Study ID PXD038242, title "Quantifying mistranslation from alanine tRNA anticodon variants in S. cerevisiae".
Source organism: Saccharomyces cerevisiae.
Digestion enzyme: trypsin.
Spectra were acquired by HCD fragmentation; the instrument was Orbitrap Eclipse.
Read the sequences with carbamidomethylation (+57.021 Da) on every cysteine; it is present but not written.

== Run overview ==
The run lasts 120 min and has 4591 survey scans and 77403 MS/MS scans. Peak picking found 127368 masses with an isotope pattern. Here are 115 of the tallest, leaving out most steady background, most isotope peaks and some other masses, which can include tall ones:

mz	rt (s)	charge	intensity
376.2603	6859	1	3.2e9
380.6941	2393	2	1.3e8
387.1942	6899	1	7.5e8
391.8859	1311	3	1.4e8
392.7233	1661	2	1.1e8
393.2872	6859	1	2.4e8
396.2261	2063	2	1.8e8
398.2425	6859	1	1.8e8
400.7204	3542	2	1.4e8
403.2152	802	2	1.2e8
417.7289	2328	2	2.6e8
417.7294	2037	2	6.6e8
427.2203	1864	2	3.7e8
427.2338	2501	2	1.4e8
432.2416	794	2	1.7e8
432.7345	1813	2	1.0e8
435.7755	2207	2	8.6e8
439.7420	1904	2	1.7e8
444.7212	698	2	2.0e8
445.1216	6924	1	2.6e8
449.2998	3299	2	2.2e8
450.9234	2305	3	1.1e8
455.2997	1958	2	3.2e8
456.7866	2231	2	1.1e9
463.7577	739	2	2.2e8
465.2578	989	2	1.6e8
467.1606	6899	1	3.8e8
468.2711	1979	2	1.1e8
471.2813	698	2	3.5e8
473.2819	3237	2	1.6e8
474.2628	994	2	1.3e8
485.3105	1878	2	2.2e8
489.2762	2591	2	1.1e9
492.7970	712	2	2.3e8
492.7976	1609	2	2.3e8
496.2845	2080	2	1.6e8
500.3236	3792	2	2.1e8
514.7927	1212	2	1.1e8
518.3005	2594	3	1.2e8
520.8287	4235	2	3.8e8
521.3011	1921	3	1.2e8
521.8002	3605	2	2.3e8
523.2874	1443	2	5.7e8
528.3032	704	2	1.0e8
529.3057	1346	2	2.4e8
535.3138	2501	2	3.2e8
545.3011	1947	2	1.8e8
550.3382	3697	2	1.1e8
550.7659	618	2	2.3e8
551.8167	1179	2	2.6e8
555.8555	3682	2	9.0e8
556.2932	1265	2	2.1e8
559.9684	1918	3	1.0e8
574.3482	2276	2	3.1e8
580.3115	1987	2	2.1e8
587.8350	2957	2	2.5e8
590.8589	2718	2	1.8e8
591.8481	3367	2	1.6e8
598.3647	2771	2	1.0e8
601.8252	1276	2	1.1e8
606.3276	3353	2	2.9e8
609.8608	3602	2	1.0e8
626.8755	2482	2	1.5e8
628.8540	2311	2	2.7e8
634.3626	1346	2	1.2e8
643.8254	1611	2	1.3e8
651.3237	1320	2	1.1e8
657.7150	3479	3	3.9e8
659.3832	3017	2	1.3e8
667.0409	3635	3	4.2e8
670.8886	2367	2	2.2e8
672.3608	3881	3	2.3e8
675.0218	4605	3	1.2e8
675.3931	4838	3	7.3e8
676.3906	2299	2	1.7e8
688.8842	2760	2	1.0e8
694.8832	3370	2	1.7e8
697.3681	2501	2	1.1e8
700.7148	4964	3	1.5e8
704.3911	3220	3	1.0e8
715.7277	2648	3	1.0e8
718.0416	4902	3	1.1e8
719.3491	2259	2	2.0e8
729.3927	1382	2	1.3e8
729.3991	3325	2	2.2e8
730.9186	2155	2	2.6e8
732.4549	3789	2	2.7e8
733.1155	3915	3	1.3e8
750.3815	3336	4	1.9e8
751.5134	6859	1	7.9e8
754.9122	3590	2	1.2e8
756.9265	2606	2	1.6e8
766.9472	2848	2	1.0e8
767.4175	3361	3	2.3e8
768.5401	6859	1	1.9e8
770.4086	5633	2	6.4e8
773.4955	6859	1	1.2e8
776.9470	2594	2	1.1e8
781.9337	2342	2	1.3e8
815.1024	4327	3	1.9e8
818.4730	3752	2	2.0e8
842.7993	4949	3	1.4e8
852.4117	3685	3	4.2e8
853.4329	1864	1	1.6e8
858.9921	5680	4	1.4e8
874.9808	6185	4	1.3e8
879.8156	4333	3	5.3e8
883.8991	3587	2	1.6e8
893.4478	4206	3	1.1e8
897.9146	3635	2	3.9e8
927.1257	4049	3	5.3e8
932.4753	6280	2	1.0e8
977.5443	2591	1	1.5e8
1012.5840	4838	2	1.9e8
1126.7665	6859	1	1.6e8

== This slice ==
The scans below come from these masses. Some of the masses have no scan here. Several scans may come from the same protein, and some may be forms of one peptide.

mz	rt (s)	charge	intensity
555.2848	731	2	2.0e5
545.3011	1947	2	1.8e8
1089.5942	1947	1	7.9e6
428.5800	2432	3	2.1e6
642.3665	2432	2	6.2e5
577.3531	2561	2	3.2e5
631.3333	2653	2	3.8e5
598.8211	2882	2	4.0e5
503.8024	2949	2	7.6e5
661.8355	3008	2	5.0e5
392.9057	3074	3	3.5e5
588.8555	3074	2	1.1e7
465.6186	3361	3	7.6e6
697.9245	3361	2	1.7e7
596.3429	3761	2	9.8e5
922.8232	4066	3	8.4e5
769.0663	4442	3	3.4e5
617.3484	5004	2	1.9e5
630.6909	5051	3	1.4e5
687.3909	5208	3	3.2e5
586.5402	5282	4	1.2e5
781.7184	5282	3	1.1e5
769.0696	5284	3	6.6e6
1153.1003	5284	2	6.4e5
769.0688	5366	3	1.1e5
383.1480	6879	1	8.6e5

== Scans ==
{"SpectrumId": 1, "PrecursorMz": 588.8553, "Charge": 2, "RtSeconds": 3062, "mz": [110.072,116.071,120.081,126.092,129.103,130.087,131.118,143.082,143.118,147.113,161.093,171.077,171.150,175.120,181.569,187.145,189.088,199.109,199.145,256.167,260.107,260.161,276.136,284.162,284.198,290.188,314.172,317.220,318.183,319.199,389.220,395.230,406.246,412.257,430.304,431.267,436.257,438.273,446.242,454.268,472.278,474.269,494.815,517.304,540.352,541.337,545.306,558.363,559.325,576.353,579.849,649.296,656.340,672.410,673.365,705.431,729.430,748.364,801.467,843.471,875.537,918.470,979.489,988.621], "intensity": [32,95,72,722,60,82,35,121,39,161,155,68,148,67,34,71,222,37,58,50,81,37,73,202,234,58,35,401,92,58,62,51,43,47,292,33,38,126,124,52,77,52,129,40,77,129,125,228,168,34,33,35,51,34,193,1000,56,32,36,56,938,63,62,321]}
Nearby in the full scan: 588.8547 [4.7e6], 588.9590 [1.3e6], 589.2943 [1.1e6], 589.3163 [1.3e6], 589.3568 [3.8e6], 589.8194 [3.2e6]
ID: STIK(ac)FQLK(ac)K
Confidence: 90%
Competing matches: none in contention
Ions assigned: [(120.081, "imm F"), (126.092, "imm K(ac)-NH3"), (129.103, "y1-H2O"), (130.087, "y1-NH3"), (143.118, "imm K(ac)"), (147.113, "y1"), (161.093, "a2"), (171.077, "b2-H2O"), (189.088, "b2"), (276.136, "internal-FQ"), (284.162, "b3-H2O"), (284.198, "internal-IK(ac)"), (290.188, "internal-K(ac)F-CO"), (317.220, "y2"), (318.183, "internal-K(ac)F"), (389.220, "internal-FQL"), (412.257, "internal-QLK(ac)"), (430.304, "y3"), (431.267, "internal-IK(ac)F"), (438.273, "y6^2+"), (446.242, "internal-K(ac)FQ"), (454.268, "b4-H2O"), (472.278, "b4"), (494.815, "y7^2+"), (540.352, "y4-H2O"), (541.337, "y4-NH3"), (558.363, "y4"), (559.325, "internal-IK(ac)FQ"), (579.849, "p-H2O^2+"), (705.431, "y5"), (843.471, "b7-NH3"), (875.537, "y6"), (988.621, "y7")]

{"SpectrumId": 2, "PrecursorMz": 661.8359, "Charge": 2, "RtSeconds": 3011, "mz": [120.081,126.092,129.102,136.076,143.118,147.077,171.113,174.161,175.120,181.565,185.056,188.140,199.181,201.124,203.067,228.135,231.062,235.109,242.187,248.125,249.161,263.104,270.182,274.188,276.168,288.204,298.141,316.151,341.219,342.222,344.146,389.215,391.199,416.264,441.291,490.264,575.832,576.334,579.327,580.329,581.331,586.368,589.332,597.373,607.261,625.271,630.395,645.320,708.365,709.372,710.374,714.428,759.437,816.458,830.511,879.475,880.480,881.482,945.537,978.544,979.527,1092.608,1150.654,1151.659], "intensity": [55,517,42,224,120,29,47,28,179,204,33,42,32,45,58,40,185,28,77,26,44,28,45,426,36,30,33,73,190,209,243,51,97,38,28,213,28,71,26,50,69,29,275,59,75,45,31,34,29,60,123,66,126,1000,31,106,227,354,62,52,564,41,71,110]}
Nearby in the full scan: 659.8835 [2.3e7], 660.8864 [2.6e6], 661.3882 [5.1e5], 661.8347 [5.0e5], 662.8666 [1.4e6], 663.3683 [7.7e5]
ID: DDLYGK(ac)VTDVR
Confidence: 99%
Competing matches: none in contention
Ions assigned: [(126.092, "imm K(ac)-NH3"), (136.076, "imm Y"), (143.118, "imm K(ac)"), (175.120, "y1"), (201.124, "internal-VT"), (203.067, "a2"), (228.135, "internal-GK(ac)"), (231.062, "b2"), (242.187, "internal-K(ac)V-CO"), (270.182, "internal-K(ac)V"), (274.188, "y2"), (316.151, "a3"), (344.146, "b3"), (389.215, "y3"), (391.199, "internal-YGK(ac)"), (490.264, "y4"), (589.332, "y5"), (759.437, "y6"), (816.458, "y7"), (979.527, "y8"), (1092.608, "y9")]

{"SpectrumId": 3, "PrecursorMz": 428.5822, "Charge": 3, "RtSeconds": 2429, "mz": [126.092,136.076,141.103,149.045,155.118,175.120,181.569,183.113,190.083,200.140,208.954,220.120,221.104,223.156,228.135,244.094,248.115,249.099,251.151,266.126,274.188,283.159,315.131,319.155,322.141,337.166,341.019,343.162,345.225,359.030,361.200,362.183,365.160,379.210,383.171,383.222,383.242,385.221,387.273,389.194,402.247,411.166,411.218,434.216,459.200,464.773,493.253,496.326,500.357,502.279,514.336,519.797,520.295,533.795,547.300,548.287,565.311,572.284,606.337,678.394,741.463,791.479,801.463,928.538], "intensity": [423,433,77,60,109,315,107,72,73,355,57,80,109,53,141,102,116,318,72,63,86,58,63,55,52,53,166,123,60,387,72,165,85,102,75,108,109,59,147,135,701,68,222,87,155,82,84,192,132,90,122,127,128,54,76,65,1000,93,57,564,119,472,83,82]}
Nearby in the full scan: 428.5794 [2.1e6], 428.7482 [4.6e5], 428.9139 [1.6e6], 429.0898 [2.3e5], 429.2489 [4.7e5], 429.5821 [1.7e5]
ID: NIQHLLYGK(ac)R
Confidence: 99%
Competing matches: none in contention
Ions assigned: [(126.092, "imm K(ac)-NH3"), (136.076, "imm Y"), (175.120, "y1"), (200.140, "a2"), (223.156, "internal-HL-CO"), (228.135, "b2"), (251.151, "internal-HL"), (266.126, "internal-QH"), (283.159, "y4^2+"), (345.225, "y2"), (379.210, "internal-IQH"), (385.221, "y3-NH3"), (402.247, "y3"), (464.773, "y7^2+"), (493.253, "b4"), (520.295, "y8-NH3^2+"), (547.300, "y4-H2O"), (548.287, "y4-NH3"), (565.311, "y4"), (606.337, "b5"), (678.394, "y5"), (791.479, "y6"), (928.538, "y7")]

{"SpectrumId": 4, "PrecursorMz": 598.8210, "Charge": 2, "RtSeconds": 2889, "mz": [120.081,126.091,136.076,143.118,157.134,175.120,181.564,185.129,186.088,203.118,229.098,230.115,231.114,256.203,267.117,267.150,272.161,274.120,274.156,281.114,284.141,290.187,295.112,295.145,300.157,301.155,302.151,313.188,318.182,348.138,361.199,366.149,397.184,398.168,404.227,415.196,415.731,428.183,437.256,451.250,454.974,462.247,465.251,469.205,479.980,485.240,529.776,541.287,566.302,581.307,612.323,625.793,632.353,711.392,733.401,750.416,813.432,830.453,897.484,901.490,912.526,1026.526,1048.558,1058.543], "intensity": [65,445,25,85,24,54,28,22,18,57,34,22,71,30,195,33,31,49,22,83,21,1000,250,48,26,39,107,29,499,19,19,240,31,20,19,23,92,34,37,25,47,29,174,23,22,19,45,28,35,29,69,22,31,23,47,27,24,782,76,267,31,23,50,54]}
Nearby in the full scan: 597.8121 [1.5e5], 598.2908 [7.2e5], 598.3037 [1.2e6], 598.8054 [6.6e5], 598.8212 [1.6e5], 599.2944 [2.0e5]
ID: K(ac)EFYELK(ac)R
Confidence: 25%
Competing matches: none in contention
Ions assigned: [(120.081, "imm F"), (126.091, "imm K(ac)-NH3"), (136.076, "imm Y"), (143.118, "a1"), (175.120, "y1"), (272.161, "a2"), (300.157, "b2"), (750.416, "y5"), (897.484, "y6"), (1026.526, "y7")]

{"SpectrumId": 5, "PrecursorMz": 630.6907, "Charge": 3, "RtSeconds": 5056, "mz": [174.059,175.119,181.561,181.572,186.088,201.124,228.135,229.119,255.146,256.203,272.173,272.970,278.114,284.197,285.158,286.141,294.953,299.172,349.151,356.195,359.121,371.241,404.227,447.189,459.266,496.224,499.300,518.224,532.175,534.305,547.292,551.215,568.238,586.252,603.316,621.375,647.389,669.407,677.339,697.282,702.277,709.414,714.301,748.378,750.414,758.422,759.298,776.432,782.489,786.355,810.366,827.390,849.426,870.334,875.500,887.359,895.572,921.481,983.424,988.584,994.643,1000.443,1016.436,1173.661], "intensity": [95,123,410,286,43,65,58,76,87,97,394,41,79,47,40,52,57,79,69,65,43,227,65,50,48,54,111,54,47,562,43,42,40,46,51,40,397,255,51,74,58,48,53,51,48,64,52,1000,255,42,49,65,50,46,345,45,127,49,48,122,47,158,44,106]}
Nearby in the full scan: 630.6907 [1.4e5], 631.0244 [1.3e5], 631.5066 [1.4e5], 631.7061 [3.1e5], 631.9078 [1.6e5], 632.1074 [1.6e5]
ID: YNAFIASEVLIK(ac)QVPR
Confidence: 99%
Competing matches: none in contention
Ions assigned: [(175.119, "y1"), (255.146, "y2-NH3"), (272.173, "y2"), (278.114, "b2"), (349.151, "b3"), (371.241, "y3"), (496.224, "b4"), (499.300, "y4"), (669.407, "y5"), (782.489, "y6"), (895.572, "y7"), (994.643, "y8")]

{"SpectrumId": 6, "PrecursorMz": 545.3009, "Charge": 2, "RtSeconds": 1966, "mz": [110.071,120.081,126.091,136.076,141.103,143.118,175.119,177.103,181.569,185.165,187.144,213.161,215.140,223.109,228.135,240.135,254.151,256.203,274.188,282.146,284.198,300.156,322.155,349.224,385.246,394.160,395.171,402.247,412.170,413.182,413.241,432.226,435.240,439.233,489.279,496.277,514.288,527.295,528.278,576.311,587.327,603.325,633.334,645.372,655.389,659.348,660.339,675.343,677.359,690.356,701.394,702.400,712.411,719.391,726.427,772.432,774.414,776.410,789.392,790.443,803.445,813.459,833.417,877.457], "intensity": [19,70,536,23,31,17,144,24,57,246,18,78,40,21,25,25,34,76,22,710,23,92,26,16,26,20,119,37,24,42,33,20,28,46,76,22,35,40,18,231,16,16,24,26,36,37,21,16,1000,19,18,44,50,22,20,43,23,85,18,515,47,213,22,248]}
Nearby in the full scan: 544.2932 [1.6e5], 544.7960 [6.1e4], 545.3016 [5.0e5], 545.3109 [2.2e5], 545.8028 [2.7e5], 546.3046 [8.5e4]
ID: (ac)-SK(ac)ITSSQVR
Confidence: 99%
Competing matches: none in contention
Ions assigned: [(126.091, "imm K(ac)-NH3"), (143.118, "imm K(ac)"), (175.119, "y1"), (187.144, "internal-IT-CO"), (215.140, "internal-IT"), (228.135, "internal-QV"), (256.203, "internal-K(ac)I-CO"), (274.188, "y2"), (282.146, "b2-H2O"), (284.198, "internal-K(ac)I"), (300.156, "b2"), (385.246, "a3"), (402.247, "y3"), (413.241, "b3"), (489.279, "y4"), (496.277, "b4-H2O"), (514.288, "b4"), (576.311, "y5"), (659.348, "y6-H2O"), (660.339, "y6-NH3"), (677.359, "y6"), (772.432, "y7-H2O"), (790.443, "y7")]

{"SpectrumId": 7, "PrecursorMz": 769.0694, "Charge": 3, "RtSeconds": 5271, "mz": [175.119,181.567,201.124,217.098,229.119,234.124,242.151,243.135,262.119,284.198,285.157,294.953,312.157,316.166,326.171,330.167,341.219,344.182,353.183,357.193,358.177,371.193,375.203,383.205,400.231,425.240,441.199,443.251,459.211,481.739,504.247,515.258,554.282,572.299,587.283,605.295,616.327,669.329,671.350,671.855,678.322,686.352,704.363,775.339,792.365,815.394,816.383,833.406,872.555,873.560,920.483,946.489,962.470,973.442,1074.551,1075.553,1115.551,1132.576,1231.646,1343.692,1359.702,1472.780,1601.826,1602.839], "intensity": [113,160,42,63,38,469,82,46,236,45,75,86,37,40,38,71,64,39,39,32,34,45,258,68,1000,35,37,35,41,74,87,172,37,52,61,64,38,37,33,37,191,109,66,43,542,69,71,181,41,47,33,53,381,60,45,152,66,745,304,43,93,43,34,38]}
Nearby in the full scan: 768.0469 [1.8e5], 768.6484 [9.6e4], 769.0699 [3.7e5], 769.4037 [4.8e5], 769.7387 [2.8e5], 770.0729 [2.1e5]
ID: NFLETVELQVGLK(ac)NYDPQR
Confidence: 99%
Competing matches: none in contention
Ions assigned: [(175.119, "y1"), (201.124, "internal-TV"), (229.119, "internal-VE"), (234.124, "a2"), (242.151, "internal-LQ"), (243.135, "internal-LE"), (262.119, "b2"), (284.198, "internal-LK(ac)"), (285.157, "internal-K(ac)N"), (312.157, "internal-ETV-H2O"), (326.171, "internal-LET-H2O"), (330.167, "internal-ETV"), (341.219, "internal-LQV"), (344.182, "internal-LET"), (353.183, "internal-ELQ-H2O"), (357.193, "b3-H2O"), (358.177, "b3-NH3"), (371.193, "internal-ELQ"), (375.203, "b3"), (383.205, "y3-NH3"), (400.231, "y3"), (443.251, "internal-LETV"), (459.211, "internal-ETVE"), (481.739, "y7^2+"), (504.247, "b4"), (515.258, "y4"), (587.283, "b5-H2O"), (605.295, "b5"), (616.327, "y10^2+"), (671.350, "y11-H2O^2+"), (671.855, "y11-H2O^2+ isotope"), (678.322, "y5"), (686.352, "b6-H2O"), (704.363, "b6"), (775.339, "y6-NH3"), (792.365, "y6"), (815.394, "b7-H2O"), (816.383, "b7-NH3"), (833.406, "b7"), (946.489, "b8"), (962.470, "y7"), (1074.551, "b9"), (1075.553, "y8"), (1115.551, "y9-NH3"), (1132.576, "y9"), (1231.646, "y10"), (1359.702, "y11"), (1472.780, "y12"), (1601.826, "y13"), (1602.839, "y13 isotope")]

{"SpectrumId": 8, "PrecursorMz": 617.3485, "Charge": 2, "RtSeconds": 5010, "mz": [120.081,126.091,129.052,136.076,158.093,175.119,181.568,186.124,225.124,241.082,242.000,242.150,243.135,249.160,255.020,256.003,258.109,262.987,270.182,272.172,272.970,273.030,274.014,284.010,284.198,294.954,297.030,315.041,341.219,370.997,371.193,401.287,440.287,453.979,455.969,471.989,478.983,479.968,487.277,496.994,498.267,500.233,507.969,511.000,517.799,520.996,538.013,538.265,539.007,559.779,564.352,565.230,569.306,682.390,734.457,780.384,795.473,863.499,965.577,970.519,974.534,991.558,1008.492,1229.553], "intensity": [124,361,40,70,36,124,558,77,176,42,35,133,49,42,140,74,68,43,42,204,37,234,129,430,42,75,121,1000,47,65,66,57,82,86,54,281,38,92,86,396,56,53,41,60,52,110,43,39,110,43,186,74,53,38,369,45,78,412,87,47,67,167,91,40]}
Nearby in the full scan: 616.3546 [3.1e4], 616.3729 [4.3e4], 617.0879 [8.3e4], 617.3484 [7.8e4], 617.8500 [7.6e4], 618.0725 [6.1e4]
ID: (ac)-SLQEGIYLLR
Confidence: 85%
Competing matches: none in contention
Ions assigned: [(136.076, "imm Y"), (158.093, "y1-NH3"), (175.119, "y1"), (225.124, "b2-H2O"), (243.135, "b2"), (371.193, "b3"), (401.287, "y3"), (487.277, "y8-H2O^2+"), (500.233, "b4"), (564.352, "y4"), (734.457, "y6"), (863.499, "y7"), (974.534, "y8-NH3"), (991.558, "y8")]

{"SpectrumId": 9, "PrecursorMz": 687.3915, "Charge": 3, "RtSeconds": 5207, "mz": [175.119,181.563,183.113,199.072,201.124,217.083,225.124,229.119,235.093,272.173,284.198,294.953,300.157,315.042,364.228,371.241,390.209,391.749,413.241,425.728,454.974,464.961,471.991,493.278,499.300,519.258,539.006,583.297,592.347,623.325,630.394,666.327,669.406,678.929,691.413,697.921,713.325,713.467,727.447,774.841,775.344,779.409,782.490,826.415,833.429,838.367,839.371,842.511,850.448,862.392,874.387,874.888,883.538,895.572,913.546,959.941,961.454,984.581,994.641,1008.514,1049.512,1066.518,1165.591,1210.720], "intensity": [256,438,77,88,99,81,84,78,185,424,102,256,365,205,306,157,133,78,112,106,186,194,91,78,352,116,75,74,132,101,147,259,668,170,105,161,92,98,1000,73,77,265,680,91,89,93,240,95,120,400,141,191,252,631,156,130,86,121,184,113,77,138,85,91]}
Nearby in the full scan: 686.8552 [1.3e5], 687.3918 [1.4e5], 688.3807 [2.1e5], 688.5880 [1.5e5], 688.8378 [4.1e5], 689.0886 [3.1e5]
Relative to scan 5, this peptide measures about 170.10 Da heavier. Shared peaks include scan 5's y1, y2, y3, y4, y5, y6, y7 and y8. Shifted by that mass: scan 5's b3 to 519.258 (b4 here), b4 to 666.327 (b5 here).
ID: K(ac)YNAFIASEVLIK(ac)QVPR
Confidence: 80%
Competing matches: none in contention
Ions assigned: [(175.119, "y1"), (199.072, "internal-SE-H2O"), (201.124, "internal-EV-CO"), (217.083, "internal-SE"), (229.119, "internal-EV"), (272.173, "y2"), (284.198, "internal-IK(ac)"), (371.241, "y3"), (390.209, "b6^2+"), (391.749, "y6^2+"), (425.728, "b7^2+"), (499.300, "y4"), (519.258, "b4"), (583.297, "b10^2+"), (666.327, "b5"), (669.406, "y5"), (697.921, "y12^2+"), (779.409, "b6"), (782.490, "y6"), (833.429, "b7-NH3"), (850.448, "b7"), (895.572, "y7"), (994.641, "y8"), (1066.518, "b9"), (1165.591, "b10"), (1210.720, "y10")]

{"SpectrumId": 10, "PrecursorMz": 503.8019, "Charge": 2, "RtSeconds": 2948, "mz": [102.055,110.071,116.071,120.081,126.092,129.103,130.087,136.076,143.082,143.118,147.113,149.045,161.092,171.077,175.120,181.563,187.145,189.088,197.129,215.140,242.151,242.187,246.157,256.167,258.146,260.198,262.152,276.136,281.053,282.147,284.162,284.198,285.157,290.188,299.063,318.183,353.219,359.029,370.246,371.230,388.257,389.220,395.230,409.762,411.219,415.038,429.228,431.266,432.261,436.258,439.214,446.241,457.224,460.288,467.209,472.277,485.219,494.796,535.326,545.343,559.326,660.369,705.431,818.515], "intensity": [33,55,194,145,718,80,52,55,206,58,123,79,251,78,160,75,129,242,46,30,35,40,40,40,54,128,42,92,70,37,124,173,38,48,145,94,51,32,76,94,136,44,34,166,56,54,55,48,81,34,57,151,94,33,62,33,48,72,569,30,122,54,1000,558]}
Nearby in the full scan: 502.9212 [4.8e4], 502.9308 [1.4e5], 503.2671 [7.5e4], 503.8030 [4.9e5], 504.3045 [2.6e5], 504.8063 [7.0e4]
Against scan 1, this peptide measures about 170.11 Da lighter. The peaks in common include scan 1's b2, b4 and y1. Moved by the same mass, divided by the ion's charge: scan 1's y3 to 260.198 (y2 here), y4 to 388.257 (y3 here), y5 to 535.326 (y4 here), y6 to 705.431 (y5 here), y6^2+ to 353.219 (y5^2+ here).
ID: STIK(ac)FQLK
Confidence: 99%
Competing matches: none in contention
Ions assigned: [(120.081, "imm F"), (126.092, "imm K(ac)-NH3"), (129.103, "y1-H2O"), (130.087, "y1-NH3"), (143.118, "imm K(ac)"), (147.113, "y1"), (161.092, "a2"), (171.077, "b2-H2O"), (187.145, "internal-TI-CO"), (189.088, "b2"), (197.129, "internal-TI-H2O"), (215.140, "internal-TI"), (242.151, "internal-QL"), (242.187, "y2-H2O"), (260.198, "y2"), (276.136, "internal-FQ"), (284.162, "b3-H2O"), (284.198, "internal-IK(ac)"), (290.188, "internal-K(ac)F-CO"), (318.183, "internal-K(ac)F"), (353.219, "y5^2+"), (370.246, "y3-H2O"), (371.230, "y3-NH3"), (388.257, "y3"), (389.220, "internal-FQL"), (409.762, "y6^2+"), (431.266, "internal-IK(ac)F"), (446.241, "internal-K(ac)FQ"), (460.288, "y7^2+"), (472.277, "b4"), (494.796, "p-H2O^2+"), (535.326, "y4"), (559.326, "internal-IK(ac)FQ"), (705.431, "y5"), (818.515, "y6")]

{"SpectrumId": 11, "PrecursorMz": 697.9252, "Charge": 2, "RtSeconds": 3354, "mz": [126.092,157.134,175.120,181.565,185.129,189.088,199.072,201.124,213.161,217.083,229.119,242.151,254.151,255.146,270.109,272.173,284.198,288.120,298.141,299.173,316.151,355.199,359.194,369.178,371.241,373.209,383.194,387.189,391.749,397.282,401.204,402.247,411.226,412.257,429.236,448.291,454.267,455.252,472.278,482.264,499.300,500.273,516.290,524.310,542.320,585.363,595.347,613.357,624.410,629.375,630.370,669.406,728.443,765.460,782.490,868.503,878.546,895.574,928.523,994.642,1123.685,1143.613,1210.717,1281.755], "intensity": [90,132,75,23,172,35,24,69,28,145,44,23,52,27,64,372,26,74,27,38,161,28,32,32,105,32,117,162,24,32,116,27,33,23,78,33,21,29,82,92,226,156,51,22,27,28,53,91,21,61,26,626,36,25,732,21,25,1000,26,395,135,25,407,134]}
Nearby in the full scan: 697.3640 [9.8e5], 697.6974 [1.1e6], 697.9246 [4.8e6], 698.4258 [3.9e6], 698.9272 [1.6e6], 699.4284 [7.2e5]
Against scan 5, the neutral mass is about 495.21 Da lighter. Recurring here: that scan's y1, y2, y3, y4, y5, y6, y7 and y8.
ID: IASEVLIK(ac)QVPR
Confidence: 99%
Competing matches: none in contention
Ions assigned: [(126.092, "imm K(ac)-NH3"), (157.134, "a2"), (175.120, "y1"), (185.129, "b2"), (189.088, "internal-SE-CO"), (199.072, "internal-SE-H2O"), (201.124, "internal-EV-CO"), (213.161, "internal-VL"), (217.083, "internal-SE"), (229.119, "internal-EV"), (254.151, "b3-H2O"), (255.146, "y2-NH3"), (270.109, "internal-ASE-H2O"), (272.173, "y2"), (284.198, "internal-IK(ac)"), (288.120, "internal-ASE"), (298.141, "internal-SEV-H2O"), (299.173, "internal-K(ac)Q"), (316.151, "internal-SEV"), (371.241, "y3"), (373.209, "a4"), (383.194, "b4-H2O"), (387.189, "internal-ASEV"), (391.749, "y6^2+"), (397.282, "internal-LIK(ac)"), (401.204, "b4"), (412.257, "internal-IK(ac)Q"), (429.236, "internal-SEVL"), (448.291, "y7^2+"), (472.278, "a5"), (482.264, "b5-H2O"), (499.300, "y4"), (500.273, "b5"), (585.363, "a6"), (595.347, "b6-H2O"), (613.357, "b6"), (669.406, "y5"), (765.460, "y6-NH3"), (782.490, "y6"), (895.574, "y7"), (994.642, "y8"), (1123.685, "b10"), (1210.717, "y10"), (1281.755, "y11")]

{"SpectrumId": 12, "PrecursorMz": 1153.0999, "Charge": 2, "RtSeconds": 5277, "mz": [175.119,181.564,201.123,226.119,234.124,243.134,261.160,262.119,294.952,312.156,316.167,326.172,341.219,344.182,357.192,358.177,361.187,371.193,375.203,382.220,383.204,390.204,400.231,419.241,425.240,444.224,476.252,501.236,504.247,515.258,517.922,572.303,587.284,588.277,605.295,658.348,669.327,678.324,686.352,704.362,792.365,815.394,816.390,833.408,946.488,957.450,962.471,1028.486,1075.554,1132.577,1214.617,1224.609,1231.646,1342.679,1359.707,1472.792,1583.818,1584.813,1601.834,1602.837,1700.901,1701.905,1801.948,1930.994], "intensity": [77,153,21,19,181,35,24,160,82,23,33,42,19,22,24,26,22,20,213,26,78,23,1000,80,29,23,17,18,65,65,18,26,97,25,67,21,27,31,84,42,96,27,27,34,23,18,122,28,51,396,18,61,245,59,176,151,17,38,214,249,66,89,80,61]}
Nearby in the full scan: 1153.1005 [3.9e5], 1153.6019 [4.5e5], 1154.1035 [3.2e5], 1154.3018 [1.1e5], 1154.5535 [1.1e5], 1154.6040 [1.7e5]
Same neutral mass as scan 7, at another charge and at about the same time. Shared peaks include scan 7's y6, y7, y8, y9, y10, y11, y12 and y13.
ID: NFLETVELQVGLK(ac)NYDPQR
Confidence: 99%
Competing matches: none in contention
Ions assigned: [(175.119, "y1"), (201.123, "internal-TV"), (226.119, "internal-PQ"), (234.124, "a2"), (243.134, "internal-LE"), (261.160, "internal-FL"), (262.119, "b2"), (326.172, "internal-LET-H2O"), (341.219, "internal-LQV"), (344.182, "internal-LET"), (357.192, "b3-H2O"), (358.177, "b3-NH3"), (371.193, "internal-ELQ"), (375.203, "b3"), (382.220, "y3-H2O"), (383.204, "y3-NH3"), (390.204, "internal-FLE"), (400.231, "y3"), (476.252, "a4"), (504.247, "b4"), (515.258, "y4"), (587.284, "b5-H2O"), (605.295, "b5"), (678.324, "y5"), (686.352, "b6-H2O"), (704.362, "b6"), (792.365, "y6"), (815.394, "b7-H2O"), (833.408, "b7"), (946.488, "b8"), (962.471, "y7"), (1075.554, "y8"), (1132.577, "y9"), (1214.617, "y10-NH3"), (1231.646, "y10"), (1342.679, "y11-NH3"), (1359.707, "y11"), (1472.792, "y12"), (1583.818, "y13-H2O"), (1584.813, "y13-NH3"), (1601.834, "y13"), (1602.837, "y13 isotope"), (1700.901, "y14"), (1701.905, "y14 isotope"), (1801.948, "y15"), (1930.994, "y16")]

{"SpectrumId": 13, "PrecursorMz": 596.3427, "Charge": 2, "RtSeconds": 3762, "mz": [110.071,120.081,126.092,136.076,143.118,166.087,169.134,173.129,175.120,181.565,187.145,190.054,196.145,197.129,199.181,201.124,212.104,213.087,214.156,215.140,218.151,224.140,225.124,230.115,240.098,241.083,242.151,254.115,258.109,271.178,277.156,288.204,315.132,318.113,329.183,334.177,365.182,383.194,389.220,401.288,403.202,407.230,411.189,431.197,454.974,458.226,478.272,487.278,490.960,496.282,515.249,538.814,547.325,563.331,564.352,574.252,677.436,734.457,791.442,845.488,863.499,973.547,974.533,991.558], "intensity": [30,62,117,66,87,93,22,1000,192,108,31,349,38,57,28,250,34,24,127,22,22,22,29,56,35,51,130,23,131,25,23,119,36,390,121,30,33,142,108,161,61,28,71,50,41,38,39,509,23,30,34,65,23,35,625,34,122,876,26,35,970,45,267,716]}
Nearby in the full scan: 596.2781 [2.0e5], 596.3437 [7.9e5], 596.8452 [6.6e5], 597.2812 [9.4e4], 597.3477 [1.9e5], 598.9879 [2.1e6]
Relative to scan 8, this peptide measures about 42.01 Da lighter. Recurring here: that scan's y1, y3, y4, y6, y7 and y8. Moved by the same mass: that scan's b2 to 201.124, b3 to 329.183, b4 to 458.226.
ID: SLQEGIYLLR
Confidence: 99%
Competing matches: none in contention
Ions assigned: [(136.076, "imm Y"), (173.129, "a2"), (175.120, "y1"), (201.124, "b2"), (214.156, "internal-LQ-CO"), (230.115, "internal-QE-CO"), (240.098, "internal-QE-H2O"), (242.151, "internal-LQ"), (258.109, "internal-QE"), (271.178, "y2-NH3"), (277.156, "internal-IY"), (288.204, "y2"), (315.132, "internal-QEG"), (329.183, "b3"), (334.177, "internal-GIY"), (401.288, "y3"), (458.226, "b4"), (487.278, "y8-H2O^2+"), (496.282, "y8^2+"), (515.249, "b5"), (547.325, "y4-NH3"), (564.352, "y4"), (677.436, "y5"), (734.457, "y6"), (845.488, "y7-H2O"), (863.499, "y7"), (973.547, "y8-H2O"), (974.533, "y8-NH3"), (991.558, "y8")]

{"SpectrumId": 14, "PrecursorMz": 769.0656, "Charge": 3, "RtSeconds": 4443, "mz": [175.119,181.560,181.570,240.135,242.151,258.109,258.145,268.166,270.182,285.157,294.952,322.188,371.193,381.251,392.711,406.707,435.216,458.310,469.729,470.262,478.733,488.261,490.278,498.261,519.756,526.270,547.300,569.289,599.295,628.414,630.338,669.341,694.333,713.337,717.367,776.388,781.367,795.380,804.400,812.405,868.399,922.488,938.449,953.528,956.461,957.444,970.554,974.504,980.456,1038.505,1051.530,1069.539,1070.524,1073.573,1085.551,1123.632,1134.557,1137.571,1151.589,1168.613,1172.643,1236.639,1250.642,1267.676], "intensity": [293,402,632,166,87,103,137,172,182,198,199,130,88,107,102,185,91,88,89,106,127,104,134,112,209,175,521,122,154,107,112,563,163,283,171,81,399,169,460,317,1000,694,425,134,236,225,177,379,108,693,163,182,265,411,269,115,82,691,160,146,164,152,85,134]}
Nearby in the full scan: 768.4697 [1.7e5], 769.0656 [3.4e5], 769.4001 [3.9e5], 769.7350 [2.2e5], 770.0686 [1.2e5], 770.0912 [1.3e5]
ID: K(ac)NWQNVGSLVVK(ac)SSM(ox)GPAFR
Confidence: 80%
Competing matches: none in contention
Ions assigned: [(175.119, "y1"), (240.135, "internal-K(ac)S-H2O"), (258.145, "internal-K(ac)S"), (270.182, "internal-VK(ac)"), (285.157, "b2"), (322.188, "y2"), (406.707, "b6^2+"), (435.216, "b7^2+"), (469.729, "b8-H2O^2+"), (478.733, "b8^2+"), (490.278, "y4"), (519.756, "y9^2+"), (526.270, "b9-H2O^2+"), (547.300, "y5"), (569.289, "y10^2+"), (599.295, "b4"), (630.338, "y6-CH4SO"), (694.333, "y6"), (713.337, "b5"), (717.367, "y7-CH4SO"), (781.367, "y7"), (795.380, "b6-NH3"), (804.400, "y8-CH4SO"), (812.405, "b6"), (868.399, "y8"), (938.449, "b8-H2O"), (956.461, "b8"), (974.504, "y9-CH4SO"), (1038.505, "y9"), (1051.530, "b9-H2O"), (1069.539, "b9"), (1073.573, "y10-CH4SO"), (1137.571, "y10"), (1151.589, "b10-NH3"), (1168.613, "b10"), (1172.643, "y11-CH4SO"), (1236.639, "y11"), (1250.642, "b11-NH3"), (1267.676, "b11")]

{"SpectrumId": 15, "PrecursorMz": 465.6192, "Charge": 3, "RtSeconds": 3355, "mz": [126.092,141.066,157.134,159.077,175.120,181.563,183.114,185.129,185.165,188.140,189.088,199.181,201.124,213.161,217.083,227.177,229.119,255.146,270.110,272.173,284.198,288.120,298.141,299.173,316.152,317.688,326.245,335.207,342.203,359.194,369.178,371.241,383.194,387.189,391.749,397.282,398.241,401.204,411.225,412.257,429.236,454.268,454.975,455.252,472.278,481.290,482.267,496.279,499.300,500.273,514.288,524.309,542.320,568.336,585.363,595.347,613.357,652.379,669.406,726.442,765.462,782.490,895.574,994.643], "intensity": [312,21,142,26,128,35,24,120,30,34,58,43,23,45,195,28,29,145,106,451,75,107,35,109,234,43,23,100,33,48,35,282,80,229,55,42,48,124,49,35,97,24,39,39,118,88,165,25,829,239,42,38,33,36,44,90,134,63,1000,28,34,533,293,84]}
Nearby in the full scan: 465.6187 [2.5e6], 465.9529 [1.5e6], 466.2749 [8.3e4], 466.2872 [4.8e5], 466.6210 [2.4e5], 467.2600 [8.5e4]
The same neutral mass as scan 11, in a different charge state and at about the same time. The peaks in common include scan 11's y2, y3, y4, y5, y6, y6^2+, y7 and y8.
ID: IASEVLIK(ac)QVPR
Confidence: 99%
Competing matches: none in contention
Ions assigned: [(126.092, "imm K(ac)-NH3"), (141.066, "internal-AS-H2O"), (157.134, "a2"), (159.077, "internal-AS"), (175.120, "y1"), (185.129, "b2"), (185.165, "internal-VL-CO"), (189.088, "internal-SE-CO"), (199.181, "internal-LI-CO"), (201.124, "internal-EV-CO"), (213.161, "internal-VL"), (217.083, "internal-SE"), (227.177, "internal-LI"), (229.119, "internal-EV"), (255.146, "y2-NH3"), (270.110, "internal-ASE-H2O"), (272.173, "y2"), (284.198, "internal-IK(ac)"), (288.120, "internal-ASE"), (298.141, "internal-SEV-H2O"), (299.173, "internal-K(ac)Q"), (316.152, "internal-SEV"), (326.245, "internal-VLI"), (335.207, "y5^2+"), (342.203, "internal-EVL"), (371.241, "y3"), (383.194, "b4-H2O"), (387.189, "internal-ASEV"), (391.749, "y6^2+"), (397.282, "internal-LIK(ac)"), (398.241, "internal-K(ac)QV"), (401.204, "b4"), (412.257, "internal-IK(ac)Q"), (429.236, "internal-SEVL"), (472.278, "a5"), (481.290, "y4-H2O"), (482.267, "b5-H2O"), (499.300, "y4"), (500.273, "b5"), (585.363, "a6"), (595.347, "b6-H2O"), (613.357, "b6"), (652.379, "y5-NH3"), (669.406, "y5"), (726.442, "b7"), (765.462, "y6-NH3"), (782.490, "y6"), (895.574, "y7"), (994.643, "y8")]

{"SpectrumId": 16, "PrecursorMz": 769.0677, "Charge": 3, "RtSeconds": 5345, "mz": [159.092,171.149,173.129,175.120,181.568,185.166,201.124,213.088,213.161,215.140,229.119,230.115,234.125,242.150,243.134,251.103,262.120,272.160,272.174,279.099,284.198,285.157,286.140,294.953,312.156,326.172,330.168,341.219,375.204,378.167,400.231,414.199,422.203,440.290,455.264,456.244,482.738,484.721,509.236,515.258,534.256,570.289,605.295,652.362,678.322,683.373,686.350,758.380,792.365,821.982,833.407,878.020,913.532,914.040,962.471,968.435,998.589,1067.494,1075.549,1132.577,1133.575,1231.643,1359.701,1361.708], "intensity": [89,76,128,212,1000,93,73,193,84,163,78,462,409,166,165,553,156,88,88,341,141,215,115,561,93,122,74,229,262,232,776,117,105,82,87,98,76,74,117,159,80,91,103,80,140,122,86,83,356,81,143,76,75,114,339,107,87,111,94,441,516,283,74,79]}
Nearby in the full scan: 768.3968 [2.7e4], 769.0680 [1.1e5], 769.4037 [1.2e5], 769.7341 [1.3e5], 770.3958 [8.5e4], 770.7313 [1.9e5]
The same neutral mass as scan 12, at another charge. Shared peaks include scan 12's y4, y5, y6, y7, y8, y9, y10 and y11.
ID: NFLETVELQVGLK(ac)NYDPQR
Confidence: 99%
Competing matches: none in contention
Ions assigned: [(175.120, "y1"), (234.125, "a2"), (262.120, "b2"), (285.157, "internal-QVG"), (312.156, "internal-ETV-H2O"), (330.168, "internal-ETV"), (341.219, "internal-LQV"), (375.204, "b3"), (400.231, "y3"), (440.290, "internal-VGLK(ac)"), (455.264, "internal-GLK(ac)N"), (515.258, "y4"), (605.295, "b5"), (678.322, "y5"), (686.350, "b6-H2O"), (792.365, "y6"), (833.407, "b7"), (962.471, "y7"), (1075.549, "y8"), (1132.577, "y9"), (1133.575, "y9 isotope"), (1231.643, "y10"), (1359.701, "y11")]

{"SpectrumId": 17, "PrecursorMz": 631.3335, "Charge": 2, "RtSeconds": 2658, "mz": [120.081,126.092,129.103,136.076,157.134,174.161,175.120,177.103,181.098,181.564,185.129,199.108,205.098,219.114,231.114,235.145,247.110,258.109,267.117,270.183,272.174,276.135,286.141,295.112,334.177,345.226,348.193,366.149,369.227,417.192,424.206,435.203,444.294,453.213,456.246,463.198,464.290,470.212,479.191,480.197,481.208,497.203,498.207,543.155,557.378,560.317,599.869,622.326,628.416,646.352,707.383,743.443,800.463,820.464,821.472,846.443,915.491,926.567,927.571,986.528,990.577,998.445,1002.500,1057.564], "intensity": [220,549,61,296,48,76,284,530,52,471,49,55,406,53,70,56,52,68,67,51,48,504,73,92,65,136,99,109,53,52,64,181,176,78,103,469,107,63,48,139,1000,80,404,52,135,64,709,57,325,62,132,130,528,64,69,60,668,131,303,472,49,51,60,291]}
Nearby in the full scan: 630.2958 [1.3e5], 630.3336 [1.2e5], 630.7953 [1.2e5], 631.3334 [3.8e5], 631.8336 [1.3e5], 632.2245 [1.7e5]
ID: GFAADGDALVK(ac)R
Confidence: 99%
Competing matches: none in contention
Ions assigned: [(120.081, "imm F"), (126.092, "imm K(ac)-NH3"), (157.134, "internal-AL-CO"), (175.120, "y1"), (177.103, "a2"), (185.129, "internal-AL"), (205.098, "b2"), (219.114, "internal-FA"), (258.109, "internal-AAD"), (270.183, "internal-VK(ac)"), (276.135, "b3"), (345.226, "y2"), (444.294, "y3"), (557.378, "y4"), (622.326, "p-H2O^2+"), (628.416, "y5"), (743.443, "y6"), (800.463, "y7"), (915.491, "y8"), (986.528, "y9"), (1057.564, "y10")]

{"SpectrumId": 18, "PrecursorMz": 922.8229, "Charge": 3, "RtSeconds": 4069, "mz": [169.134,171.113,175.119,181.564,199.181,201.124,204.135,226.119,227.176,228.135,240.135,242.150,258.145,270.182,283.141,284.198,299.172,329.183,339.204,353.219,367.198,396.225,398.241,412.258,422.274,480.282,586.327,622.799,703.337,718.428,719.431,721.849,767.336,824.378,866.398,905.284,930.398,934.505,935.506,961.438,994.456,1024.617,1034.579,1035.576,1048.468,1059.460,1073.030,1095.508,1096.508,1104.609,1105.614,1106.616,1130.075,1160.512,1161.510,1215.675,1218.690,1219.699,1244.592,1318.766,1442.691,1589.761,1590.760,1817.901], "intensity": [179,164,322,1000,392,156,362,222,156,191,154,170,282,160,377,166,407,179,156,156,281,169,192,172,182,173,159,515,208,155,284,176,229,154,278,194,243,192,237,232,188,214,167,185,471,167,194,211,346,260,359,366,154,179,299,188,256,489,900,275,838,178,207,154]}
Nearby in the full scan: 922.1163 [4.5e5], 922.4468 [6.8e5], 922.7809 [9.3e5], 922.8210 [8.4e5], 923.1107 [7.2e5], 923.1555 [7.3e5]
ID: LLGPQLSK(ac)AGK(ac)FPTPVSHNDDLYGK
Confidence: 90%
Competing matches: none in contention
Ions assigned: [(199.181, "a2"), (204.135, "y2"), (227.176, "b2"), (283.141, "internal-GPQ"), (284.198, "b3"), (299.172, "internal-K(ac)AG"), (329.183, "internal-QLS"), (339.204, "internal-PQL"), (367.198, "y3"), (396.225, "internal-LGPQ"), (480.282, "y4"), (622.799, "y11^2+"), (721.849, "y13^2+"), (824.378, "y7"), (961.438, "y8"), (1048.468, "y9"), (1073.030, "y19^2+"), (1244.592, "y11"), (1442.691, "y13"), (1589.761, "y14"), (1590.760, "y14 isotope")]

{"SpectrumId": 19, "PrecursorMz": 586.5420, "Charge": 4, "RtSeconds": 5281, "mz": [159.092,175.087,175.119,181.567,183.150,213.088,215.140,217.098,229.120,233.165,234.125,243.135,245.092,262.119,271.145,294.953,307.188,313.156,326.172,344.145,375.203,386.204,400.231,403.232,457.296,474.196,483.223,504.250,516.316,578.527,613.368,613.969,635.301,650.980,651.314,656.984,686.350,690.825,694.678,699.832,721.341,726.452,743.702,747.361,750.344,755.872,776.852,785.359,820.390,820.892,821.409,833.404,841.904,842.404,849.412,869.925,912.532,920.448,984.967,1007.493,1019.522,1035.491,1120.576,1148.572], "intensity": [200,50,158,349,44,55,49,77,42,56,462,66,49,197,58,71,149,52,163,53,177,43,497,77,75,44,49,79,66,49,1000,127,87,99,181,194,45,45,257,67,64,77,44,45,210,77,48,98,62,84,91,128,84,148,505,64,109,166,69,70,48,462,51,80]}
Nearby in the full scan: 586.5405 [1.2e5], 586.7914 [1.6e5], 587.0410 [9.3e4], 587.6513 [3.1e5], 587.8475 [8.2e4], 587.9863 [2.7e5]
Against scan 7, the neutral mass is about 37.95 Da heavier. Shared peaks include that scan's b2, b3, b4, b7, y1 and y3. Moved by the same mass, divided by the ion's charge: scan 7's y10^2+ to 635.301.
ID: NFLETVELQVGLKNY(ph)DPQR
Confidence: 99%
Competing matches: none in contention
Ions assigned: [(175.119, "y1"), (234.125, "a2"), (245.092, "b2-NH3"), (262.119, "b2"), (375.203, "b3"), (400.231, "y3"), (504.250, "b4"), (613.969, "y15^3+"), (635.301, "y10^2+"), (656.984, "y16^3+"), (686.350, "b6-H2O"), (690.825, "y11-NH3^2+"), (694.678, "y17^3+"), (743.702, "y18^3+"), (747.361, "y12-NH3^2+"), (755.872, "y12^2+"), (820.390, "y13^2+"), (820.892, "y13^2+ isotope"), (833.404, "b7"), (869.925, "y14^2+"), (920.448, "y15^2+"), (984.967, "y16^2+")]

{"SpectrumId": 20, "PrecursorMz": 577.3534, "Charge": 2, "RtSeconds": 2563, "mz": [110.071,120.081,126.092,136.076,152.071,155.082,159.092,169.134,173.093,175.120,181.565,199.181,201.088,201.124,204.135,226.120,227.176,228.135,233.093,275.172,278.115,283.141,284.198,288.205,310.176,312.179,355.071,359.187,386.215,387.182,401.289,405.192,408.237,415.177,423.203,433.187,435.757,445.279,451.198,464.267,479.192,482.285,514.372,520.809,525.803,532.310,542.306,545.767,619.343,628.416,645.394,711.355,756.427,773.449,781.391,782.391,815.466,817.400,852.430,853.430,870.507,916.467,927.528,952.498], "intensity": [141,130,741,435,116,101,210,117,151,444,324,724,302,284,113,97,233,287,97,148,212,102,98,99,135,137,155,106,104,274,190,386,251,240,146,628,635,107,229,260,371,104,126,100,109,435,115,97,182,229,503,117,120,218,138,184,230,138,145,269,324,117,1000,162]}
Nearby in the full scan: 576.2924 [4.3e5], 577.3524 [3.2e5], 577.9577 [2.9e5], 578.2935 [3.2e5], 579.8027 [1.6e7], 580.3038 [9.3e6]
Relative to scan 18, this peptide measures about 1612.75 Da lighter. Recurring here: scan 18's b2, b3 and y2.
ID: LLGPQLSK(ac)AGK
Confidence: 98%
Competing matches: none in contention
Ions assigned: [(126.092, "imm K(ac)-NH3"), (199.181, "a2"), (204.135, "y2"), (227.176, "b2"), (275.172, "y3"), (283.141, "internal-GPQ"), (284.198, "b3"), (435.757, "y8^2+"), (445.279, "y4"), (464.267, "y9^2+"), (520.809, "y10^2+"), (532.310, "y5"), (645.394, "y6"), (756.427, "y7-NH3"), (773.449, "y7"), (870.507, "y8"), (927.528, "y9")]

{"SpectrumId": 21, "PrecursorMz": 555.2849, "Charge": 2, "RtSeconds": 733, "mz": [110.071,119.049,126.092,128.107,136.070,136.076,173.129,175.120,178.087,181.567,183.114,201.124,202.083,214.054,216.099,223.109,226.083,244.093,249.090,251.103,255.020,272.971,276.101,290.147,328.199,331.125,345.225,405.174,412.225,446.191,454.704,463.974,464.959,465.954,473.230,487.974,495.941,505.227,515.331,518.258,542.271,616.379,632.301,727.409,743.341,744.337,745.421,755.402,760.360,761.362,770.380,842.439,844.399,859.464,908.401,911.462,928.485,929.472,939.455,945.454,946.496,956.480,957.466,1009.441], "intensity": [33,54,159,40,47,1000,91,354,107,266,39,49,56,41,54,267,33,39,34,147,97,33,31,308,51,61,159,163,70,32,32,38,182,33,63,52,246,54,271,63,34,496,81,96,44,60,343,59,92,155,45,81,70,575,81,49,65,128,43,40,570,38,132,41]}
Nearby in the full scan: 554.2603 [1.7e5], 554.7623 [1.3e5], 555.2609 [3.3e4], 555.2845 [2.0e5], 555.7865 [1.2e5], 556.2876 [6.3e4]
ID: YSNETK(ac)K(ac)R
Confidence: 90%
Competing matches: none in contention
Ions assigned: [(126.092, "imm K(ac)-NH3"), (136.076, "imm Y"), (175.120, "y1"), (202.083, "internal-SN"), (216.099, "internal-NE-CO"), (223.109, "a2"), (226.083, "internal-NE-H2O"), (244.093, "internal-NE"), (251.103, "b2"), (328.199, "y2-NH3"), (331.125, "internal-SNE"), (345.225, "y2"), (515.331, "y3"), (616.379, "y4"), (727.409, "y5-H2O"), (745.421, "y5"), (842.439, "y6-NH3"), (859.464, "y6"), (928.485, "y7-H2O"), (929.472, "y7-NH3"), (946.496, "y7")]

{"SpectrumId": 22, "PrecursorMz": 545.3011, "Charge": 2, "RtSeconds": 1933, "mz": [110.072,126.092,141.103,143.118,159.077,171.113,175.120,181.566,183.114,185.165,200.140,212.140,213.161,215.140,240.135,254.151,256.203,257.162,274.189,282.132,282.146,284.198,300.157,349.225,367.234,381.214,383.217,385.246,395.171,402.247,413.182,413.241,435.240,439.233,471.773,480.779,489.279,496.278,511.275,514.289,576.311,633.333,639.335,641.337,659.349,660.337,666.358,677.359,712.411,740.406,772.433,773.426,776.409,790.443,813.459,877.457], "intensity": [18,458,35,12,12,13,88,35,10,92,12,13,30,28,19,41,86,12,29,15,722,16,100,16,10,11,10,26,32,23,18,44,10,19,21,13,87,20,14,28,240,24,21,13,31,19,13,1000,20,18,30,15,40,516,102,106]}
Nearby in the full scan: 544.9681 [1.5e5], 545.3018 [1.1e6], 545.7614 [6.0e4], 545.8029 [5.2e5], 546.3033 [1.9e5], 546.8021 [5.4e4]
The same precursor as scan 6. The peaks in common include scan 6's b4, y1, y2, y3, y4, y5, y6 and y7.
ID: (ac)-SK(ac)ITSSQVR
Confidence: 99%
Competing matches: none in contention
Ions assigned: [(126.092, "imm K(ac)-NH3"), (143.118, "imm K(ac)"), (175.120, "y1"), (215.140, "internal-IT"), (256.203, "internal-K(ac)I-CO"), (257.162, "y2-NH3"), (274.189, "y2"), (282.146, "b2-H2O"), (284.198, "internal-K(ac)I"), (300.157, "b2"), (385.246, "a3"), (402.247, "y3"), (413.241, "b3"), (471.773, "y8-H2O^2+"), (480.779, "y8^2+"), (489.279, "y4"), (496.278, "b4-H2O"), (514.289, "b4"), (576.311, "y5"), (659.349, "y6-H2O"), (660.337, "y6-NH3"), (677.359, "y6"), (772.433, "y7-H2O"), (790.443, "y7")]

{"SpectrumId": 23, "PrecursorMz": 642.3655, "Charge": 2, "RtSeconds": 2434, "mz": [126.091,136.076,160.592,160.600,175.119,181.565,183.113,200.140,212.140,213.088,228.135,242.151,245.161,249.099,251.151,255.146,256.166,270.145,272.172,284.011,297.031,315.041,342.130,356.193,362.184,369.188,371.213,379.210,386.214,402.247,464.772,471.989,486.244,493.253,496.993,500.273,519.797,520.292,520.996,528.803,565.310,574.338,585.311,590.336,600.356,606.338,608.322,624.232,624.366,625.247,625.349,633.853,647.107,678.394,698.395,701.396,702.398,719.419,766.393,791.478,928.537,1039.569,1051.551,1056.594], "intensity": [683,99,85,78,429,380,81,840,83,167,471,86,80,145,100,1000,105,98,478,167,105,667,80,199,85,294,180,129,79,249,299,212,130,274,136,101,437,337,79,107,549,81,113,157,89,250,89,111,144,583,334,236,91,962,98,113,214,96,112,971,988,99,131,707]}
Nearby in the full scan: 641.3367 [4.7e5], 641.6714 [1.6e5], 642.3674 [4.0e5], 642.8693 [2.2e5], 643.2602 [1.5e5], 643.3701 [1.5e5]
Same neutral mass as scan 3, at another charge and at about the same time. Recurring here: scan 3's b5, y1, y3, y4, y5, y6, y7 and y7^2+.
ID: NIQHLLYGK(ac)R
Confidence: 99%
Competing matches: none in contention
Ions assigned: [(126.091, "imm K(ac)-NH3"), (136.076, "imm Y"), (175.119, "y1"), (200.140, "a2"), (228.135, "b2"), (242.151, "internal-IQ"), (251.151, "internal-HL"), (356.193, "b3"), (379.210, "internal-IQH"), (402.247, "y3"), (464.772, "y7^2+"), (493.253, "b4"), (520.292, "y8-NH3^2+"), (528.803, "y8^2+"), (565.310, "y4"), (606.338, "b5"), (633.853, "p-NH3^2+"), (678.394, "y5"), (702.398, "b6-NH3"), (719.419, "b6"), (791.478, "y6"), (928.537, "y7"), (1039.569, "y8-NH3"), (1056.594, "y8")]

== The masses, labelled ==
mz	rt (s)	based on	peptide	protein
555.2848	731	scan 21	YSNETK(ac)K(ac)R	RPL1A
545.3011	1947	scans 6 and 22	(ac)-SK(ac)ITSSQVR	RPL1A
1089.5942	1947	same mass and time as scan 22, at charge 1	(ac)-SK(ac)ITSSQVR	RPL1A
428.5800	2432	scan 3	NIQHLLYGK(ac)R	PRE7
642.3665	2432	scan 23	NIQHLLYGK(ac)R	PRE7
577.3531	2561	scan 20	LLGPQLSK(ac)AGK	RPL1A
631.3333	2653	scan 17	GFAADGDALVK(ac)R	PRE7
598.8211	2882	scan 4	K(ac)EFYELK(ac)R (only a guess)	PRE7, if the peptide is right
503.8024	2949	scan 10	STIK(ac)FQLK	RPL1A
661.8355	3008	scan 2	DDLYGK(ac)VTDVR	RPL1A
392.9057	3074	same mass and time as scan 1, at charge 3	STIK(ac)FQLK(ac)K	RPL1A
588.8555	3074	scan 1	STIK(ac)FQLK(ac)K	RPL1A
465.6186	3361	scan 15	IASEVLIK(ac)QVPR	RPL1A
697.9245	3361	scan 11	IASEVLIK(ac)QVPR	RPL1A
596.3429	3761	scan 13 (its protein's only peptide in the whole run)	SLQEGIYLLR	GAB1 (rests on one peptide)
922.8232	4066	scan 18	LLGPQLSK(ac)AGK(ac)FPTPVSHNDDLYGK	RPL1A
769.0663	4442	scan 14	K(ac)NWQNVGSLVVK(ac)SSM(ox)GPAFR (uncertain)	RPL1A, if the peptide is right
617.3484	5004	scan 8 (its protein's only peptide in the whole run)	(ac)-SLQEGIYLLR	GAB1 (rests on one peptide)
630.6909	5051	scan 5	YNAFIASEVLIK(ac)QVPR	RPL1A
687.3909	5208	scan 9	K(ac)YNAFIASEVLIK(ac)QVPR (uncertain)	RPL1A, if the peptide is right
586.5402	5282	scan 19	NFLETVELQVGLKNY(ph)DPQR	RPL1A
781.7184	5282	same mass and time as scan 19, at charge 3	NFLETVELQVGLKNY(ph)DPQR	RPL1A
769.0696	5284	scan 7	NFLETVELQVGLK(ac)NYDPQR	RPL1A
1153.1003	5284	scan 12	NFLETVELQVGLK(ac)NYDPQR	RPL1A
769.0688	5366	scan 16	NFLETVELQVGLK(ac)NYDPQR	RPL1A
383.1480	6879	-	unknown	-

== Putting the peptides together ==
- Scans 1, 2, 5, 6, 7, 10, 11, 12, 15, 16, 18, 19, 20, 21 and 22: 10 peptides of Large ribosomal subunit protein uL1A (RPL1A, P0CX43). These scans cover residues 2-10, 19-45 and 107-161 of its 217 residues. Scans 9 and 14 may belong here too.
- Scans 3, 17 and 23: 2 peptides of Proteasome subunit beta type-6 (PRE7, P23724). These scans cover residues 75-86 and 111-120 of its 241 residues. Scan 4 may belong here too.